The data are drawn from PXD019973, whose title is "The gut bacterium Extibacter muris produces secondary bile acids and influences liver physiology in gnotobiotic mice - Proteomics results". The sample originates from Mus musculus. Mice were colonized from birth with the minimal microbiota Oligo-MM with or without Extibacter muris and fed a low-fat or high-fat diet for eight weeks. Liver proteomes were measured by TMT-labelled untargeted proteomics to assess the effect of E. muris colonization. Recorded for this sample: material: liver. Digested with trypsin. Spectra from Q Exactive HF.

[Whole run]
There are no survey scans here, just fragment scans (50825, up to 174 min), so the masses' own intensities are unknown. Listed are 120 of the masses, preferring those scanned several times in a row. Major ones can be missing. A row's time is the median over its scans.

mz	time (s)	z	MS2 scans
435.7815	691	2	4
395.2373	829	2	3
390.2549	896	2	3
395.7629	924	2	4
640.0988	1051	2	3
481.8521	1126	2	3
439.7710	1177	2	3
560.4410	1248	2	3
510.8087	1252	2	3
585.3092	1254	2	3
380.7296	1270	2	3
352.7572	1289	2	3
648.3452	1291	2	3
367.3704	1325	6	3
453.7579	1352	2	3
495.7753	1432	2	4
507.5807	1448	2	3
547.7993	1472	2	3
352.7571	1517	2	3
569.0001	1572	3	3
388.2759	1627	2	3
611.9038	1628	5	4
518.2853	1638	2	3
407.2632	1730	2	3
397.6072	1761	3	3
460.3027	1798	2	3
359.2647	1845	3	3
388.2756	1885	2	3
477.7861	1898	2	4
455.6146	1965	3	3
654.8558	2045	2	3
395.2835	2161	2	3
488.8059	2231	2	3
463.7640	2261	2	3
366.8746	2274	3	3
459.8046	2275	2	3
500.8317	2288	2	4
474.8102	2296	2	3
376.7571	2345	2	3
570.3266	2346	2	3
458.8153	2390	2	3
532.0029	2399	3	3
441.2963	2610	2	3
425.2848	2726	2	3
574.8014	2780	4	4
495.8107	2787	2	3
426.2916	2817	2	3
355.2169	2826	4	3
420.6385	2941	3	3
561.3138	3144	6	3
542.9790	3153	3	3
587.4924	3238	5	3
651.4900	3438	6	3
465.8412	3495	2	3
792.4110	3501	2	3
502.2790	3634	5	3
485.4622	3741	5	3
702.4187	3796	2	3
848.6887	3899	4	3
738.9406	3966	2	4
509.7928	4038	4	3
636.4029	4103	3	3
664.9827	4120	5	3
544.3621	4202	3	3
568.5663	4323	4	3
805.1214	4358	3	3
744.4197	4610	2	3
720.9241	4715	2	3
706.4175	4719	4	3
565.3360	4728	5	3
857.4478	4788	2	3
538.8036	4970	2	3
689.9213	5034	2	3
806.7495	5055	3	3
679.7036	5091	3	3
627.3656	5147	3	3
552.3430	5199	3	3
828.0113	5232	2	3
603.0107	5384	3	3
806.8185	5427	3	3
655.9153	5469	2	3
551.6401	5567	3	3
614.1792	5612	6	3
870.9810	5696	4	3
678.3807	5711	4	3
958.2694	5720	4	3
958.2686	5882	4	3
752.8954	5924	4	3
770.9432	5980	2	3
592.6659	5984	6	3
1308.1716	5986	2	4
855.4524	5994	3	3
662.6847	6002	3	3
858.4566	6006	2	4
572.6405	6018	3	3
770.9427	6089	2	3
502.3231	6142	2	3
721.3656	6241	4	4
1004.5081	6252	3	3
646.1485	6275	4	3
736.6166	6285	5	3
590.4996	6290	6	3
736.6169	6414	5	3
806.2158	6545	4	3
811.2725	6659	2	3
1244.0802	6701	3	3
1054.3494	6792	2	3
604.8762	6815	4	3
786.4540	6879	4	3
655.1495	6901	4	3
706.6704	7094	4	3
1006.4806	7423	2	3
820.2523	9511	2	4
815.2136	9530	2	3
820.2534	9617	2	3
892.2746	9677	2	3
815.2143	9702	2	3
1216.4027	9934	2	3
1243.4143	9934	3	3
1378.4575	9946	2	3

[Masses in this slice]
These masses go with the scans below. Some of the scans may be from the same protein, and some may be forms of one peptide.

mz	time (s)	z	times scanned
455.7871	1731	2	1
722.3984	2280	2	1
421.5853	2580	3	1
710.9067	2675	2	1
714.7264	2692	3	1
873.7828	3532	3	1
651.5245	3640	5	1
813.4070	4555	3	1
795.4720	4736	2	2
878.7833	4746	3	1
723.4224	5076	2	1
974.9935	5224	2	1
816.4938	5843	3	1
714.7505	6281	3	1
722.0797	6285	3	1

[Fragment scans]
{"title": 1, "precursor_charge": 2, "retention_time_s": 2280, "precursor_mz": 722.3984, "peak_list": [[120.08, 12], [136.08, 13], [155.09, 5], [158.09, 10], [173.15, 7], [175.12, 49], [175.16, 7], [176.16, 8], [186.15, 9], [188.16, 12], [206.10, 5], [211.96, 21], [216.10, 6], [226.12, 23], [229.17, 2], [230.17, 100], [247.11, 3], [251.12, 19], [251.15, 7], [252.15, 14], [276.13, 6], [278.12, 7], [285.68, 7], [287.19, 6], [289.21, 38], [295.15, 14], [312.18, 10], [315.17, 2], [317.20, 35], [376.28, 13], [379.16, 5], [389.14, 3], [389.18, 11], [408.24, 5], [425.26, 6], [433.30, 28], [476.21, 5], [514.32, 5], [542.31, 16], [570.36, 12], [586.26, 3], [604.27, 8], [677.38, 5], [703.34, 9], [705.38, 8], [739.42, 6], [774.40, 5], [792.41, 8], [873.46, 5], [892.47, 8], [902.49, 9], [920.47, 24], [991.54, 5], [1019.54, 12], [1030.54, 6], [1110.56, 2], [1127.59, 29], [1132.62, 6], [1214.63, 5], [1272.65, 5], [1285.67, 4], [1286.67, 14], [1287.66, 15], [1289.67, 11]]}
Fragment ions:
- 175.12: y1 +R
- 312.18: y2 +H
- 425.26: y3 +I
- 739.42: y6 +SQV
- 902.49: y7 +Y
- 1030.54: y8 +Q
- 1127.59: y9 +P
- 317.20: b1 +(tmt)-S
- 542.31: b3 +PQ
- 705.38: b4 +Y
- 792.41: b5 +S
- 920.47: b6 +Q
- 1019.54: b7 +V
- 1132.62: b8 +I
- 158.09: y1-NH3
- 295.15: y2-NH3
- 408.24: y3-NH3
- 1110.56: y9-NH3
- 774.40: b5-H2O
- 289.21: a1
- 514.32: a3
- 677.38: a4
- 892.47: a6
- 991.54: a7
- 216.10: int. SQ
- 226.12: int. PQ
- 251.15: int. IH
- 315.17: int. SQV
- 379.16: int. QYS
- 389.18: int. PQY
- 476.21: int. PQYS
- 604.27: int. PQYSQ
- 703.34: int. PQYSQV
- 136.08: imm Y
- 230.17: intact tag
Putative peptide: (tmt)-SPQYSQVIHR
P(correct): 0.99

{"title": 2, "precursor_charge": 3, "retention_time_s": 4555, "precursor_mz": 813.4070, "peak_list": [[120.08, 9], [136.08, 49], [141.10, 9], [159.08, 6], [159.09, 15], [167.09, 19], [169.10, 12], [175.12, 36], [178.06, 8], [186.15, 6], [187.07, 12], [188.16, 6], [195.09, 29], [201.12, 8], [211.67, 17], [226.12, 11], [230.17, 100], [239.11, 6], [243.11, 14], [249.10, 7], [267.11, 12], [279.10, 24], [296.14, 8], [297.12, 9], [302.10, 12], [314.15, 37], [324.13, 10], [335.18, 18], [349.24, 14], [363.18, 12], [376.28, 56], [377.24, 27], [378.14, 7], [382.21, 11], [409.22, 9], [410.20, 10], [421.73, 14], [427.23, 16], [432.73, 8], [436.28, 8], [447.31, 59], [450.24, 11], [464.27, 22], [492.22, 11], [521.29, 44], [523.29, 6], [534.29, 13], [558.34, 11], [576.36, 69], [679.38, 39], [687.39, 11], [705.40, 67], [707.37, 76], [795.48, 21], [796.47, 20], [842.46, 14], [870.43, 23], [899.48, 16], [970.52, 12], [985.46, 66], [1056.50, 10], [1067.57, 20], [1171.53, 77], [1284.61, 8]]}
Fragment ions:
- 376.28: y1 +K(tmt)
- 447.31: y2 +A
- 576.36: y3 +E
- 705.40: y4 +E
- 842.46: y5 +H
- 421.73: y5++
- 899.48: y6 +G
- 450.24: y6++
- 970.52: y7 +A
- 1067.57: y8 +P
- 534.29: y8++
- 377.24: b1 +(tmt)-F
- 464.27: b2 +S
- 521.29: b3 +G
- 707.37: b4 +W
- 870.43: b5 +Y
- 985.46: b6 +D
- 1056.50: b7 +A
- 1171.53: b8 +D
- 1284.61: b9 +L
- 558.34: y3-H2O
- 687.39: y4-H2O
- 349.24: a1
- 436.28: a2
- 679.38: a4
- 141.10: int. PA-CO
- 159.08: int. DA-CO
- 167.09: int. GH-CO
- 169.10: int. PA
- 187.07: int. DA
- 195.09: int. GH
- 201.12: int. LS
- 226.12: int. PAG
- 239.11: int. HE-CO
- 249.10: int. HE-H2O
- 267.11: int. HE
- 279.10: int. YD
- 302.10: int. DAD
- 324.13: int. GHE
- 363.18: int. PAGH
- 492.22: int. PAGHE
- 120.08: imm F
- 136.08: imm Y
- 159.09: imm W
- 230.17: intact tag
Putative peptide: (tmt)-FSGWYDADLSPAGHEEAK(tmt)
P(correct): 0.99

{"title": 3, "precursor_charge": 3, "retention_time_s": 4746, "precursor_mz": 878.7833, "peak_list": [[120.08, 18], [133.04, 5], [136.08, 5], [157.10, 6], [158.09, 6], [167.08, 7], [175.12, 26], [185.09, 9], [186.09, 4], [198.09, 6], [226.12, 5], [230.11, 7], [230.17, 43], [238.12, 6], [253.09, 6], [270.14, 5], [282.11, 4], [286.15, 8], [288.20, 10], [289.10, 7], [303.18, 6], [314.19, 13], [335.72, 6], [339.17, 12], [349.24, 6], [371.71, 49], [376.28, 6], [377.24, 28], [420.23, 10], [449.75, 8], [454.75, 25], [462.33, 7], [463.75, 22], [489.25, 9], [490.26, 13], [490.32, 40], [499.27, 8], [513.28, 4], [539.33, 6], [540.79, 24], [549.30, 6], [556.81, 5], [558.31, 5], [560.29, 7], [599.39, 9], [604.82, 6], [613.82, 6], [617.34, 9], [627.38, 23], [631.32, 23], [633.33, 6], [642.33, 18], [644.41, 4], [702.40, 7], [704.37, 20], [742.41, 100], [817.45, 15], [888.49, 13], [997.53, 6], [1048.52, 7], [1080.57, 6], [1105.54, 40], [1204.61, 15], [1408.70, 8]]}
Fragment ions:
- 175.12: y1 +R
- 303.18: y2 +Q
- 617.34: y5 +SNI
- 704.37: y6 +S
- 817.45: y7 +L
- 888.49: y8 +A
- 1048.52: y9 +C(cam)
- 1105.54: y10 +G
- 1204.61: y11 +V
- 1408.70: y13 +GF
- 377.24: b1 +(tmt)-F
- 490.32: b2 +L
- 627.38: b3 +H
- 314.19: b3++
- 742.41: b4 +D
- 371.71: b4++
- 420.23: b5++ +P
- 463.75: b6++ +S
- 997.53: b7 +A
- 499.27: b7++
- 613.82: b9++ +TQ
- 642.33: b10++ +G
- 158.09: y1-NH3
- 286.15: y2-NH3
- 513.28: y4-NH3
- 454.75: b6-H2O++
- 490.26: b7-H2O++
- 1080.57: b8-H2O
- 540.79: b8-H2O++
- 604.82: b9-H2O++
- 633.33: b10-H2O++
- 349.24: a1
- 462.33: a2
- 599.39: a3
- 157.10: int. VG
- 167.08: int. PS-H2O
- 185.09: int. PS
- 186.09: int. QG
- 230.11: int. TQ
- 253.09: int. HD
- 289.10: int. GC(cam)A
- 120.08: imm F
- 133.04: imm C(cam)
- 230.17: intact tag
Putative peptide: (tmt)-FLHDPSATQGFVGC(cam)ALSSNIQR
P(correct): 0.99

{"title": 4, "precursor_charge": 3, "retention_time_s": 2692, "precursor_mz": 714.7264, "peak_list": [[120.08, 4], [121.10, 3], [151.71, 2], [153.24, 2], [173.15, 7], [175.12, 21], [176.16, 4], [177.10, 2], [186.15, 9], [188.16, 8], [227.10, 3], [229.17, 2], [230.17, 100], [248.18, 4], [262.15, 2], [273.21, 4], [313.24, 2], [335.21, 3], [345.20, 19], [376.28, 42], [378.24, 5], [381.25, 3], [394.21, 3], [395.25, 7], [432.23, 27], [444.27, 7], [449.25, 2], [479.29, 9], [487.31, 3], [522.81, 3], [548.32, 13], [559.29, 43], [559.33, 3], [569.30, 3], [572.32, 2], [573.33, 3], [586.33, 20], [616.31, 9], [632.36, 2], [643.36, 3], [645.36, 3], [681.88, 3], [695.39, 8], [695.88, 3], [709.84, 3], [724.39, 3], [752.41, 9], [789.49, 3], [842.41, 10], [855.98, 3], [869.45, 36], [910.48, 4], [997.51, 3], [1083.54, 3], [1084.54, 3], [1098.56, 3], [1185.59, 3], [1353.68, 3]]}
Fragment ions:
- 376.28: y1 +K(tmt)
- 548.32: y3 +GD
- 695.39: y4 +F
- 752.41: y5 +G
- 910.48: y7 +GT
- 997.51: y8 +S
- 1098.56: y9 +T
- 1185.59: y10 +S
- 1353.68: y12 +PA
- 855.98: y13++ +K(tmt)
- 432.23: b2 +(tmt)-SD
- 789.49: b3 +K(tmt)
- 395.25: b3++
- 479.29: b5++ +PA
- 522.81: b6++ +S
- 573.33: b7++ +T
- 645.36: b9++ +SG
- 695.88: b10++ +T
- 724.39: b11++ +G
- 120.08: imm F
- 230.17: intact tag
Putative peptide: (tmt)-SDK(tmt)PASTSGTGFGDK(tmt)
P(correct): 0.99

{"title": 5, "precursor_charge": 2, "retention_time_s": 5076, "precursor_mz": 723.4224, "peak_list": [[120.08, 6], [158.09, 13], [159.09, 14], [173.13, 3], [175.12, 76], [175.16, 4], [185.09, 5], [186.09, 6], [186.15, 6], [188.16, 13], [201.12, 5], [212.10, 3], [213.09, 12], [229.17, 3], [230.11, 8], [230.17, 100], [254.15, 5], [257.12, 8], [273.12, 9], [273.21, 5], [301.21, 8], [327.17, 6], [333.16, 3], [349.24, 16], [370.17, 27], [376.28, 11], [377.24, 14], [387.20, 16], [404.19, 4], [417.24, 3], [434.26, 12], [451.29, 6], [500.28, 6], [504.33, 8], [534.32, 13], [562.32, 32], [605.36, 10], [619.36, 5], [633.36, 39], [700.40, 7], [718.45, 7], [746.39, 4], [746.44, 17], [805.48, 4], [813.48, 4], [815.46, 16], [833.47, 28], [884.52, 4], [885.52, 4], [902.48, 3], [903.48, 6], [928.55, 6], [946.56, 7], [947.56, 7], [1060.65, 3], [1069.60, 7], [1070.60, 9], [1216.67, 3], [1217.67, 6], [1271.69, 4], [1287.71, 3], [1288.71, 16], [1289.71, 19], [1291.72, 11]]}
Fragment ions:
- 175.12: y1 +R
- 387.20: y3 +PD
- 500.28: y4 +L
- 700.40: y6 +SL
- 813.48: y7 +I
- 884.52: y8 +A
- 1069.60: y10 +GQ
- 377.24: b1 +(tmt)-F
- 434.26: b2 +G
- 562.32: b3 +Q
- 633.36: b4 +A
- 746.44: b5 +I
- 833.47: b6 +S
- 946.56: b7 +L
- 158.09: y1-NH3
- 273.12: y2-NH3
- 370.17: y3-NH3
- 815.46: b6-H2O
- 928.55: b7-H2O
- 349.24: a1
- 534.32: a3
- 605.36: a4
- 718.45: a5
- 805.48: a6
- 173.13: int. IS-CO
- 185.09: int. PD-CO
- 186.09: int. GQ
- 201.12: int. IS
- 213.09: int. PD
- 257.12: int. GQA
- 120.08: imm F
- 230.17: intact tag
- 947.56: b7 13C
Putative peptide: (tmt)-FGQAISLLPDR
P(correct): 0.99

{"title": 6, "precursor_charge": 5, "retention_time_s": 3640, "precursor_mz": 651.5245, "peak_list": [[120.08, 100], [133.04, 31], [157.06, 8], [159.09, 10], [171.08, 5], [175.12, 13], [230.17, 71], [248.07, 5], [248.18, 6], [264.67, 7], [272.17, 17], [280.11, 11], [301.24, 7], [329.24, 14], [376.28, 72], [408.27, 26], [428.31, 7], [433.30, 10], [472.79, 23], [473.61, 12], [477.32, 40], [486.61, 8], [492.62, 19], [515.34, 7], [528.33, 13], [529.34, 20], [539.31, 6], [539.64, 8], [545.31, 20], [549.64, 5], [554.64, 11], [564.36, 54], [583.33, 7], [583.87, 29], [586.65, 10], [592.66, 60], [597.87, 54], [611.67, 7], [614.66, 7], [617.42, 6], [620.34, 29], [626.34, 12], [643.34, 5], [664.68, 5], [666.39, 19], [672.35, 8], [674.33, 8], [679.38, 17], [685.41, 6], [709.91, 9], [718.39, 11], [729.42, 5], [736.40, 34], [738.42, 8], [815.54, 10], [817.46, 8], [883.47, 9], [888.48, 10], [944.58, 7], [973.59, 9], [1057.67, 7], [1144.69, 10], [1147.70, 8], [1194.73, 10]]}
Fragment ions:
- 376.28: y1 +K(tmt)
- 477.32: y2 +T
- 564.36: y3 +S
- 679.38: y4 +D
- 736.40: y5 +G
- 883.47: y6 +F
- 815.54: b3 +(tmt)-LK(tmt)D
- 408.27: b3++
- 944.58: b4 +E
- 472.79: b4++
- 1057.67: b5 +L
- 529.34: b5++
- 1194.73: b6 +H
- 597.87: b6++
- 666.39: b7++ +H
- 709.91: b8++ +S
- 473.61: b8+++
- 738.42: b9++ +G
- 492.62: b9+++
- 554.64: b10+++ +W
- 888.48: b11++ +N
- 592.66: b11+++
- 626.34: b12+++ +T
- 718.39: y5-H2O
- 729.42: b9-H2O++
- 248.07: int. C(cam)S
- 120.08: imm F
- 133.04: imm C(cam)
- 159.09: imm W
- 230.17: intact tag
Putative peptide: (tmt)-LK(tmt)DELHHSGWNTC(cam)SSC(cam)FGDSTK(tmt)
P(correct): 0.99

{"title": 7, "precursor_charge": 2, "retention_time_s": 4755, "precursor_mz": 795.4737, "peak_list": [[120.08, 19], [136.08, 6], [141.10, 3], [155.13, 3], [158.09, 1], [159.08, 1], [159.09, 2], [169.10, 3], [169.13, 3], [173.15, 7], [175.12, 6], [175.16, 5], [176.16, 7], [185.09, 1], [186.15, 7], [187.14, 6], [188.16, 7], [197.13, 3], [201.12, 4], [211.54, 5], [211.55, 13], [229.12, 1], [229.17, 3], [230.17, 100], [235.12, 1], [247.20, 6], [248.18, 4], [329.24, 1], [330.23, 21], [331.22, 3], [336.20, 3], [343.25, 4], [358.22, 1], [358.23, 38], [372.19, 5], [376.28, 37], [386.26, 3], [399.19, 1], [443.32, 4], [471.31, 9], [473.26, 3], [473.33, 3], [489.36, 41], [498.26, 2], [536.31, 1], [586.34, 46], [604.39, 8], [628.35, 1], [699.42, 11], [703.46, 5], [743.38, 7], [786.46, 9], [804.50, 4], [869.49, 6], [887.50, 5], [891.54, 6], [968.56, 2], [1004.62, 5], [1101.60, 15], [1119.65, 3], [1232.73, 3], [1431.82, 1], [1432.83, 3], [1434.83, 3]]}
Fragment ions:
- 376.28: y1 +K(tmt)
- 489.36: y2 +L
- 604.39: y3 +D
- 703.46: y4 +V
- 804.50: y5 +T
- 891.54: y6 +S
- 1004.62: y7 +L
- 1119.65: y8 +D
- 1232.73: y9 +I
- 358.23: b1 +(tmt)-Q
- 471.31: b2 +I
- 586.34: b3 +D
- 699.42: b4 +L
- 786.46: b5 +S
- 887.50: b6 +T
- 1101.60: b8 +VD
- 869.49: b6-H2O
- 968.56: b7-H2O
- 330.23: a1
- 443.32: a2
- 201.12: int. LS
- 229.12: int. ID
- 230.17: intact tag
Putative peptide: (tmt)-QIDLSTVDLK(tmt)
P(correct): 0.90

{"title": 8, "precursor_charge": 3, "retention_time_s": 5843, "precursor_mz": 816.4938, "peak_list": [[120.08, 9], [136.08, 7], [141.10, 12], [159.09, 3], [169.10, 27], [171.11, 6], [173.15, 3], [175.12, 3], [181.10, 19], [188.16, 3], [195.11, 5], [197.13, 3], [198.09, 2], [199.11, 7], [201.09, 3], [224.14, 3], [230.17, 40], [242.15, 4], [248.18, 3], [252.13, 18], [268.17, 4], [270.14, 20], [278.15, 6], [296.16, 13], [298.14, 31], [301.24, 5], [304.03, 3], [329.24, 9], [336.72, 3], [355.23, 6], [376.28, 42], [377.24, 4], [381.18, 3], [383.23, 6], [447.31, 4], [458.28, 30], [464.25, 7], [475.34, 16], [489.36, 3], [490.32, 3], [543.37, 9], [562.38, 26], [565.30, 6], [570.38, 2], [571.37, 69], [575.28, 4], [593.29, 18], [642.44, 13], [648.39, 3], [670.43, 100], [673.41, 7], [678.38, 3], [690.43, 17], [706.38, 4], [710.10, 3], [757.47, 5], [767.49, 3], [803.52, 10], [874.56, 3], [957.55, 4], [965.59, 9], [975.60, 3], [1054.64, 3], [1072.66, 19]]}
Fragment ions:
- 376.28: y1 +K(tmt)
- 475.34: y2 +V
- 562.38: y3 +S
- 690.43: y4 +Q
- 803.52: y5 +I
- 874.56: y6 +A
- 975.60: y7 +T
- 1072.66: y8 +P
- 329.24: b1 +(tmt)-V
- 458.28: b2 +E
- 571.37: b3 +L
- 670.43: b4 +V
- 767.49: b5 +P
- 965.59: b7 +PT
- 673.41: y4-NH3
- 336.72: y4-H2O++
- 1054.64: y8-H2O
- 301.24: a1
- 543.37: a3
- 642.44: a4
- 141.10: int. PA-CO
- 169.10: int. PA
- 171.11: int. PT-CO
- 181.10: int. PT-H2O
- 195.11: int. PP
- 197.13: int. VP
- 199.11: int. PT
- 201.09: int. AE
- 242.15: int. IQ
- 252.13: int. TPA-H2O
- 270.14: int. TPA
- 278.15: int. PPT-H2O
- 296.16: int. PPT
- 298.14: int. PAE
- 383.23: int. IPTA
- 464.25: int. PPTPA
- 593.29: int. PPTPAE
- 230.17: intact tag
Putative peptide: (tmt)-VELVPPTPAEIPTAIQSVK(tmt)
P(correct): 0.90

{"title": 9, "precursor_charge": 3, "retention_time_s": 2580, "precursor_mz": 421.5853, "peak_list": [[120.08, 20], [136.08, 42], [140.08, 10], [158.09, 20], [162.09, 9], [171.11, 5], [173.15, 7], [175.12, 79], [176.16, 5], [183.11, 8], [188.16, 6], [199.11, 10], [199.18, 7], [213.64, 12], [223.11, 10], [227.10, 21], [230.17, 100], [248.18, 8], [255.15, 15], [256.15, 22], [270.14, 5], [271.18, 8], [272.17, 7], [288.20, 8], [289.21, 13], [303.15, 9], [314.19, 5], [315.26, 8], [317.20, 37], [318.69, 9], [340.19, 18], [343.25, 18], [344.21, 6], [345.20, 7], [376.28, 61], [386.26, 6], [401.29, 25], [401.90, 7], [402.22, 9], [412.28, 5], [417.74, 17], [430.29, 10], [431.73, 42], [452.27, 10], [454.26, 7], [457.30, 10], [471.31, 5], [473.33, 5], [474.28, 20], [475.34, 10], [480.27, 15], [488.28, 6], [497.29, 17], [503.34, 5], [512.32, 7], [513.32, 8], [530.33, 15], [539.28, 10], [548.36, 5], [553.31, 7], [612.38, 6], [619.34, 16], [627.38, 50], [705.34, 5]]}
Fragment ions:
- 175.12: y1 +R
- 288.20: y2 +I
- 401.29: y3 +L
- 530.33: y4 +E
- 627.38: y5 +P
- 314.19: y5++
- 317.20: b1 +(tmt)-S
- 480.27: b2 +Y
- 318.69: b3++ +R
- 431.73: b5++ +PE
- 488.28: b6++ +L
- 158.09: y1-NH3
- 271.18: y2-NH3
- 512.32: y4-H2O
- 619.34: b3-NH3
- 289.21: a1
- 452.27: a2
- 199.11: int. PE-CO
- 227.10: int. PE
- 340.19: int. PEL
- 136.08: imm Y
- 230.17: intact tag
Putative peptide: (tmt)-SYRPELIR
P(correct): 0.99

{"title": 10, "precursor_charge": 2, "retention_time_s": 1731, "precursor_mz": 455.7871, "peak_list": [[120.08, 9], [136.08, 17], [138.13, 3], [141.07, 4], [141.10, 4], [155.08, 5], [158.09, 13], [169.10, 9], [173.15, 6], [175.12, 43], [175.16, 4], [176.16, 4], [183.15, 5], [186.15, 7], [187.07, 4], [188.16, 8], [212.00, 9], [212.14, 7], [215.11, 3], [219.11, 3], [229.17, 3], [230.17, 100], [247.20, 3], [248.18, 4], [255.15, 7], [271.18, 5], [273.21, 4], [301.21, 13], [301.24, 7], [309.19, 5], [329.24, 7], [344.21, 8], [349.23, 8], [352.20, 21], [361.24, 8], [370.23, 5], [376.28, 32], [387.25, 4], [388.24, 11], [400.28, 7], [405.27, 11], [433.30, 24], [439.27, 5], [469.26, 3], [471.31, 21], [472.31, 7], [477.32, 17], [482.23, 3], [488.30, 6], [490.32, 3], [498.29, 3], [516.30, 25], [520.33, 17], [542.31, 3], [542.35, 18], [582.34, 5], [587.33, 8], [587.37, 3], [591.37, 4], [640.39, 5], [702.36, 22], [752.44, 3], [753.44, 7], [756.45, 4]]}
Fragment ions:
- 175.12: y1 +R
- 582.34: y6
- 329.24: b1 +(tmt)-V
- 400.28: b2 +A
- 471.31: b3 +A
- 542.35: b4 +A
- 158.09: y1-NH3
- 255.15: y2-NH3
- 352.20: y3-NH3
- 301.24: a1
- 230.17: intact tag
Putative peptide: (tmt)-VAAAPPR
P(correct): 0.99

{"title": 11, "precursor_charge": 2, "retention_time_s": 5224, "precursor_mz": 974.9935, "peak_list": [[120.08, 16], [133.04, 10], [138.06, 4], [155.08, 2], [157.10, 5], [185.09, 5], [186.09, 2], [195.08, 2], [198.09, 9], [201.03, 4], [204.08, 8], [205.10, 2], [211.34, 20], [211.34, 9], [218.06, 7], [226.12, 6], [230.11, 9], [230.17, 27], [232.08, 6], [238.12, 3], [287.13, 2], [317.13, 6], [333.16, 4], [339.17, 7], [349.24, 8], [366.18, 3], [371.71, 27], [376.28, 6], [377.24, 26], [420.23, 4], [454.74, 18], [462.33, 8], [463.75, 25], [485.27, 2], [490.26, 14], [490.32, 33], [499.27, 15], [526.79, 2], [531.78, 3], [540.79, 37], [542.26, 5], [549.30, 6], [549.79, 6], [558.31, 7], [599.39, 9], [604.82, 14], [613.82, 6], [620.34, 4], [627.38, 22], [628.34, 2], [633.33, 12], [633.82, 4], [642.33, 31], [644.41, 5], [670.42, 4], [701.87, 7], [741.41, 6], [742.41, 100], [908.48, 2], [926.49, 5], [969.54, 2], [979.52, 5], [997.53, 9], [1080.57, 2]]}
Compared with scan 3, the neutral mass is about 685.36 Da lighter. Recurring here: scan 3's b1, b2, b3, b4, b7, b9++ and b10++.
Fragment ions:
- 377.24: b1 +(tmt)-F
- 490.32: b2 +L
- 627.38: b3 +H
- 742.41: b4 +D
- 926.49: b6 +PS
- 997.53: b7 +A
- 549.79: b8++ +T
- 613.82: b9++ +Q
- 642.33: b10++ +G
- 908.48: b6-H2O
- 979.52: b7-H2O
- 1080.57: b8-H2O
- 540.79: b8-H2O++
- 604.82: b9-H2O++
- 633.33: b10-H2O++
- 633.82: b10-NH3++
- 349.24: a1
- 462.33: a2
- 599.39: a3
- 969.54: a7
- 157.10: int. VG
- 185.09: int. PS
- 186.09: int. QG
- 204.08: int. C(cam)A-CO
- 205.10: int. GF
- 218.06: int. GC(cam)
- 230.11: int. TQ
- 232.08: int. C(cam)A
- 287.13: int. TQG
- 317.13: int. VGC(cam)
- 333.16: int. QGF
- 366.18: int. LHD
- 542.26: int. PSATQG
- 120.08: imm F
- 133.04: imm C(cam)
- 230.17: intact tag
Putative peptide: (tmt)-FLHDPSATQGFVGC(cam)AL
P(correct): 0.99

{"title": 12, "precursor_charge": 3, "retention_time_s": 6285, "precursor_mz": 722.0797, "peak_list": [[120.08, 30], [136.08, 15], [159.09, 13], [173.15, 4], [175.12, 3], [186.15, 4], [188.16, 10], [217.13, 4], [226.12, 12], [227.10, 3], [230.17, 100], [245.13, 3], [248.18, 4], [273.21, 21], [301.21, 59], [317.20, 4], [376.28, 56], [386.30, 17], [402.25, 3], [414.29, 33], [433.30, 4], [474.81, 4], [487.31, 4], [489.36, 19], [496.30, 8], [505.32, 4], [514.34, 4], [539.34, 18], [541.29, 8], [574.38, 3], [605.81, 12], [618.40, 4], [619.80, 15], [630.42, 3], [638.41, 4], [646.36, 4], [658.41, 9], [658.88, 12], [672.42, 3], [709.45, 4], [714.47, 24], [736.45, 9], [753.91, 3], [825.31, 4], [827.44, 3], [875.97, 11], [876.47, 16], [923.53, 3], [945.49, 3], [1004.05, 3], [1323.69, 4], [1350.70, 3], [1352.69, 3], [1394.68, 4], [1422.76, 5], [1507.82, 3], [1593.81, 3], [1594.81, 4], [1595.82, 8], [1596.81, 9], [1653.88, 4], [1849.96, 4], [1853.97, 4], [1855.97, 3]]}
Fragment ions:
- 376.28: y1 +K(tmt)
- 489.36: y2 +I
- 714.47: y4 +PQ
- 753.91: y10++
- 1653.88: y11 +F
- 827.44: y11++
- 875.97: y12++ +P
- 301.21: b1 +(tmt)-A
- 414.29: b2 +L
- 658.41: b4 +PF
- 273.21: a1
- 386.30: a2
- 630.42: a4
- 217.13: int. PF-CO
- 226.12: int. PQ
- 245.13: int. PF
- 825.31: int. PFWNE(na)E
- 120.08: imm F
- 159.09: imm W
- 230.17: intact tag
- 876.47: y12++ 13C
Putative peptide: (tmt)-ALPFWNEEIVPQIK(tmt) + a sodium ion in place of a proton (+21.982 Da) (site open)
P(correct): 0.90

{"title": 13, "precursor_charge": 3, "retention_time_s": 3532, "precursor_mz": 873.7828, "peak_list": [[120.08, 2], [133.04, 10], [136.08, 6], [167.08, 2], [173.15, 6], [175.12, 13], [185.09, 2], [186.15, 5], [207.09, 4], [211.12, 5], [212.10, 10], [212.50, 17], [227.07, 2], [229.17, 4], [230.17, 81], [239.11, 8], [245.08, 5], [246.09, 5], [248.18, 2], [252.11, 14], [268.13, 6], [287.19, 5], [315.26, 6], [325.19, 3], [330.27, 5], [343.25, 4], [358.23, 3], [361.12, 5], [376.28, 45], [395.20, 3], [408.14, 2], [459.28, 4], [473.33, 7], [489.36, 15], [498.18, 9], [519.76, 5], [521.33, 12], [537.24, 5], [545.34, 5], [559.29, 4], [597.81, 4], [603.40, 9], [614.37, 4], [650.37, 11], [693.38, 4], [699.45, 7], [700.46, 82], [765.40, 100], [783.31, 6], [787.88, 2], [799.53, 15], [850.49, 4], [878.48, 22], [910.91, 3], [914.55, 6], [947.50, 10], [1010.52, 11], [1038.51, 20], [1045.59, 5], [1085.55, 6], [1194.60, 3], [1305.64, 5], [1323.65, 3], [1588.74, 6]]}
Fragment ions:
- 376.28: y1 +K(tmt)
- 489.36: y2 +I
- 603.40: y3 +N
- 700.46: y4 +P
- 799.53: y5 +V
- 914.55: y6 +D
- 1045.59: y7 +M
- 521.33: b2 +K(tmt)Y
- 650.37: b3 +E
- 765.40: b4 +D
- 878.48: b5 +I
- 1038.51: b6 +C(cam)
- 519.76: b6++
- 1323.65: b9 +PST
- 787.88: b11++ +HN
- 910.91: b13++ +MD
- 1305.64: b9-H2O
- 330.27: a1
- 850.49: a5
- 1010.52: a6
- 167.08: int. PS-H2O
- 185.09: int. PS
- 211.12: int. TH-CO
- 212.10: int. PN
- 227.07: int. ED-H2O
- 239.11: int. TH
- 245.08: int. ED
- 246.09: int. NM
- 252.11: int. HN
- 325.19: int. PNI
- 361.12: int. NMD
- 408.14: int. YED
- 498.18: int. HNMD
- 537.24: int. PSTHN
- 133.04: imm C(cam)
- 136.08: imm Y
- 230.17: intact tag
Putative peptide: K(tmt)YEDIC(cam)PSTHNMDVPNIK(tmt)
P(correct): 0.95

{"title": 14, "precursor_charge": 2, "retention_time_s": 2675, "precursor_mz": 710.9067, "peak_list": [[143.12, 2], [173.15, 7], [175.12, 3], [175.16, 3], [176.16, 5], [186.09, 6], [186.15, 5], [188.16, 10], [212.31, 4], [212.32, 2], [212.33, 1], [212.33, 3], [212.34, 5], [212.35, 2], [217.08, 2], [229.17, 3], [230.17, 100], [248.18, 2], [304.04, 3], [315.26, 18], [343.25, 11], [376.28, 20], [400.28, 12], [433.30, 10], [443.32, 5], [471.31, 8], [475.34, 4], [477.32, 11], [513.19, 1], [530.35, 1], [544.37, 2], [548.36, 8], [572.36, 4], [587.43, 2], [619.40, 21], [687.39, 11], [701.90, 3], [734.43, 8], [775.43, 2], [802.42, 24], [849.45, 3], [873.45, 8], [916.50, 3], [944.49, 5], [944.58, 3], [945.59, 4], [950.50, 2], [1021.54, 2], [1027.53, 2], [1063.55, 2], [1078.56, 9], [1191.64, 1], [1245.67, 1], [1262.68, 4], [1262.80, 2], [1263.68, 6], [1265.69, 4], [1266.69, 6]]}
Fragment ions:
- 376.28: y1 +K(tmt)
- 477.32: y2 +T
- 548.36: y3 +A
- 619.40: y4 +A
- 734.43: y5 +D
- 849.45: y6 +D
- 950.50: y7 +T
- 1021.54: y8 +A
- 1078.56: y9 +G
- 343.25: b1 +(tmt)-I
- 400.28: b2 +G
- 471.31: b3 +A
- 572.36: b4 +T
- 687.39: b5 +D
- 802.42: b6 +D
- 873.45: b7 +A
- 944.49: b8 +A
- 530.35: y3-H2O
- 1027.53: b9-H2O
- 315.26: a1
- 443.32: a3
- 544.37: a4
- 916.50: a8
- 701.90: prec-H2O++
- 217.08: int. TD
- 230.17: intact tag
Putative peptide: (tmt)-IGATDDAATK(tmt)
P(correct): 0.99

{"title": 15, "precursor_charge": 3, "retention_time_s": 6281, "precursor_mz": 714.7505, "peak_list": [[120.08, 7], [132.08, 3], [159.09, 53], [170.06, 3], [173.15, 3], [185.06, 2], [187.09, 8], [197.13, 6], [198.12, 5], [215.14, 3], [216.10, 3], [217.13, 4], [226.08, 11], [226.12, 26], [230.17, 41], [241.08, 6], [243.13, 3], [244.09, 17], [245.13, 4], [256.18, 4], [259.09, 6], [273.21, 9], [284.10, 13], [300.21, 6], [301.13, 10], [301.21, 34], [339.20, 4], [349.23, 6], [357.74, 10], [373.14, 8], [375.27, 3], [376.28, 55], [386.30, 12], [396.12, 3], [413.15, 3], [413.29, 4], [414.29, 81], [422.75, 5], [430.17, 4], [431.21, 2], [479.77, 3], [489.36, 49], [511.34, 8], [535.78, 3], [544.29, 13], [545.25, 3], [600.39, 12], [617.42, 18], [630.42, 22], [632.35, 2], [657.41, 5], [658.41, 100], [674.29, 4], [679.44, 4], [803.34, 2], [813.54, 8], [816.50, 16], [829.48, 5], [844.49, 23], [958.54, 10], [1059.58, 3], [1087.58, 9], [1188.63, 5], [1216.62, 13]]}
Compared with scan 12, the neutral mass is about 21.99 Da lighter. Shared peaks include that scan's b1, b2, b4, y1 and y2.
Fragment ions:
- 376.28: y1 +K(tmt)
- 489.36: y2 +I
- 617.42: y3 +Q
- 357.74: y4++ +P
- 813.54: y5 +V
- 301.21: b1 +(tmt)-A
- 414.29: b2 +L
- 511.34: b3 +P
- 658.41: b4 +F
- 844.49: b5 +W
- 958.54: b6 +N
- 1087.58: b7 +E
- 1216.62: b8 +E
- 600.39: y3-NH3
- 349.23: y4-NH3++
- 273.21: a1
- 386.30: a2
- 630.42: a4
- 816.50: a5
- 1059.58: a7
- 1188.63: a8
- 197.13: int. VP
- 198.12: int. PQ-CO
- 215.14: int. EI-CO
- 216.10: int. NE-CO
- 217.13: int. PF-CO
- 226.08: int. NE-H2O
- 226.12: int. PQ
- 241.08: int. EE-H2O
- 243.13: int. EI
- 244.09: int. NE
- 245.13: int. PF
- 259.09: int. EE
- 301.13: int. WN
- 339.20: int. PQI
- 373.14: int. NEE
- 430.17: int. WNE
- 431.21: int. PFW
- 544.29: int. LPFW
- 545.25: int. PFWN
- 674.29: int. PFWNE
- 803.34: int. PFWNEE
- 120.08: imm F
- 159.09: imm W
- 230.17: intact tag
Putative peptide: (tmt)-ALPFWNEEIVPQIK(tmt)
P(correct): 0.99

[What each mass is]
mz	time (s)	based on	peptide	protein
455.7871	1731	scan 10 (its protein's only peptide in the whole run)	(tmt)-VAAAPPR	Cdc42ep4 (rests on one peptide)
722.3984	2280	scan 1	(tmt)-SPQYSQVIHR	Selenbp2 (or a close relative)
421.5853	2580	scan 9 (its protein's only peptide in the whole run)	(tmt)-SYRPELIR	Dtd1 (rests on one peptide)
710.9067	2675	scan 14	(tmt)-IGATDDAATK(tmt)	Manf
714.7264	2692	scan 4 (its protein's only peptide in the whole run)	(tmt)-SDK(tmt)PASTSGTGFGDK(tmt)	Nup153 (rests on one peptide)
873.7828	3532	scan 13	K(tmt)YEDIC(cam)PSTHNMDVPNIK(tmt)	Eif5a (or a close relative)
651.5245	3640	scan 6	(tmt)-LK(tmt)DELHHSGWNTC(cam)SSC(cam)FGDSTK(tmt)	Selenbp2 (or a close relative)
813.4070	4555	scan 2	(tmt)-FSGWYDADLSPAGHEEAK(tmt)	Pgam1
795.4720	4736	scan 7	(tmt)-QIDLSTVDLK(tmt)	Manf
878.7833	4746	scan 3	(tmt)-FLHDPSATQGFVGC(cam)ALSSNIQR	Selenbp2 (or a close relative)
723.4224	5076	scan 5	(tmt)-FGQAISLLPDR	Ttc36
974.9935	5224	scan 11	(tmt)-FLHDPSATQGFVGC(cam)AL	Selenbp2 (or a close relative)
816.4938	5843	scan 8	(tmt)-VELVPPTPAEIPTAIQSVK(tmt)	Atp5mg
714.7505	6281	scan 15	(tmt)-ALPFWNEEIVPQIK(tmt)	Pgam1
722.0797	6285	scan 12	(tmt)-ALPFWNEEIVPQIK(tmt) with a sodium ion in place of a proton (+21.982 Da) (unlocalised)	Pgam1

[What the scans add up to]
- Scans 1, 3, 6 and 11: 4 peptides of Selenium-binding protein 2 (Selenbp2, Q63836). These scans cover residues 53-62, 68-89 and 255-276 of its 472 residues. Each could also come from a close relative.
- Scans 2, 12 and 15: 2 peptides of Phosphoglycerate mutase 1 (Pgam1, Q9DBJ1). These scans cover residues 22-39 and 163-176 of its 254 residues.
- Scans 7 and 14: 2 peptides of Mesencephalic astrocyte-derived neurotrophic factor (Manf, Q9CXI5). These scans cover residues 75-84 and 121-130 of its 179 residues.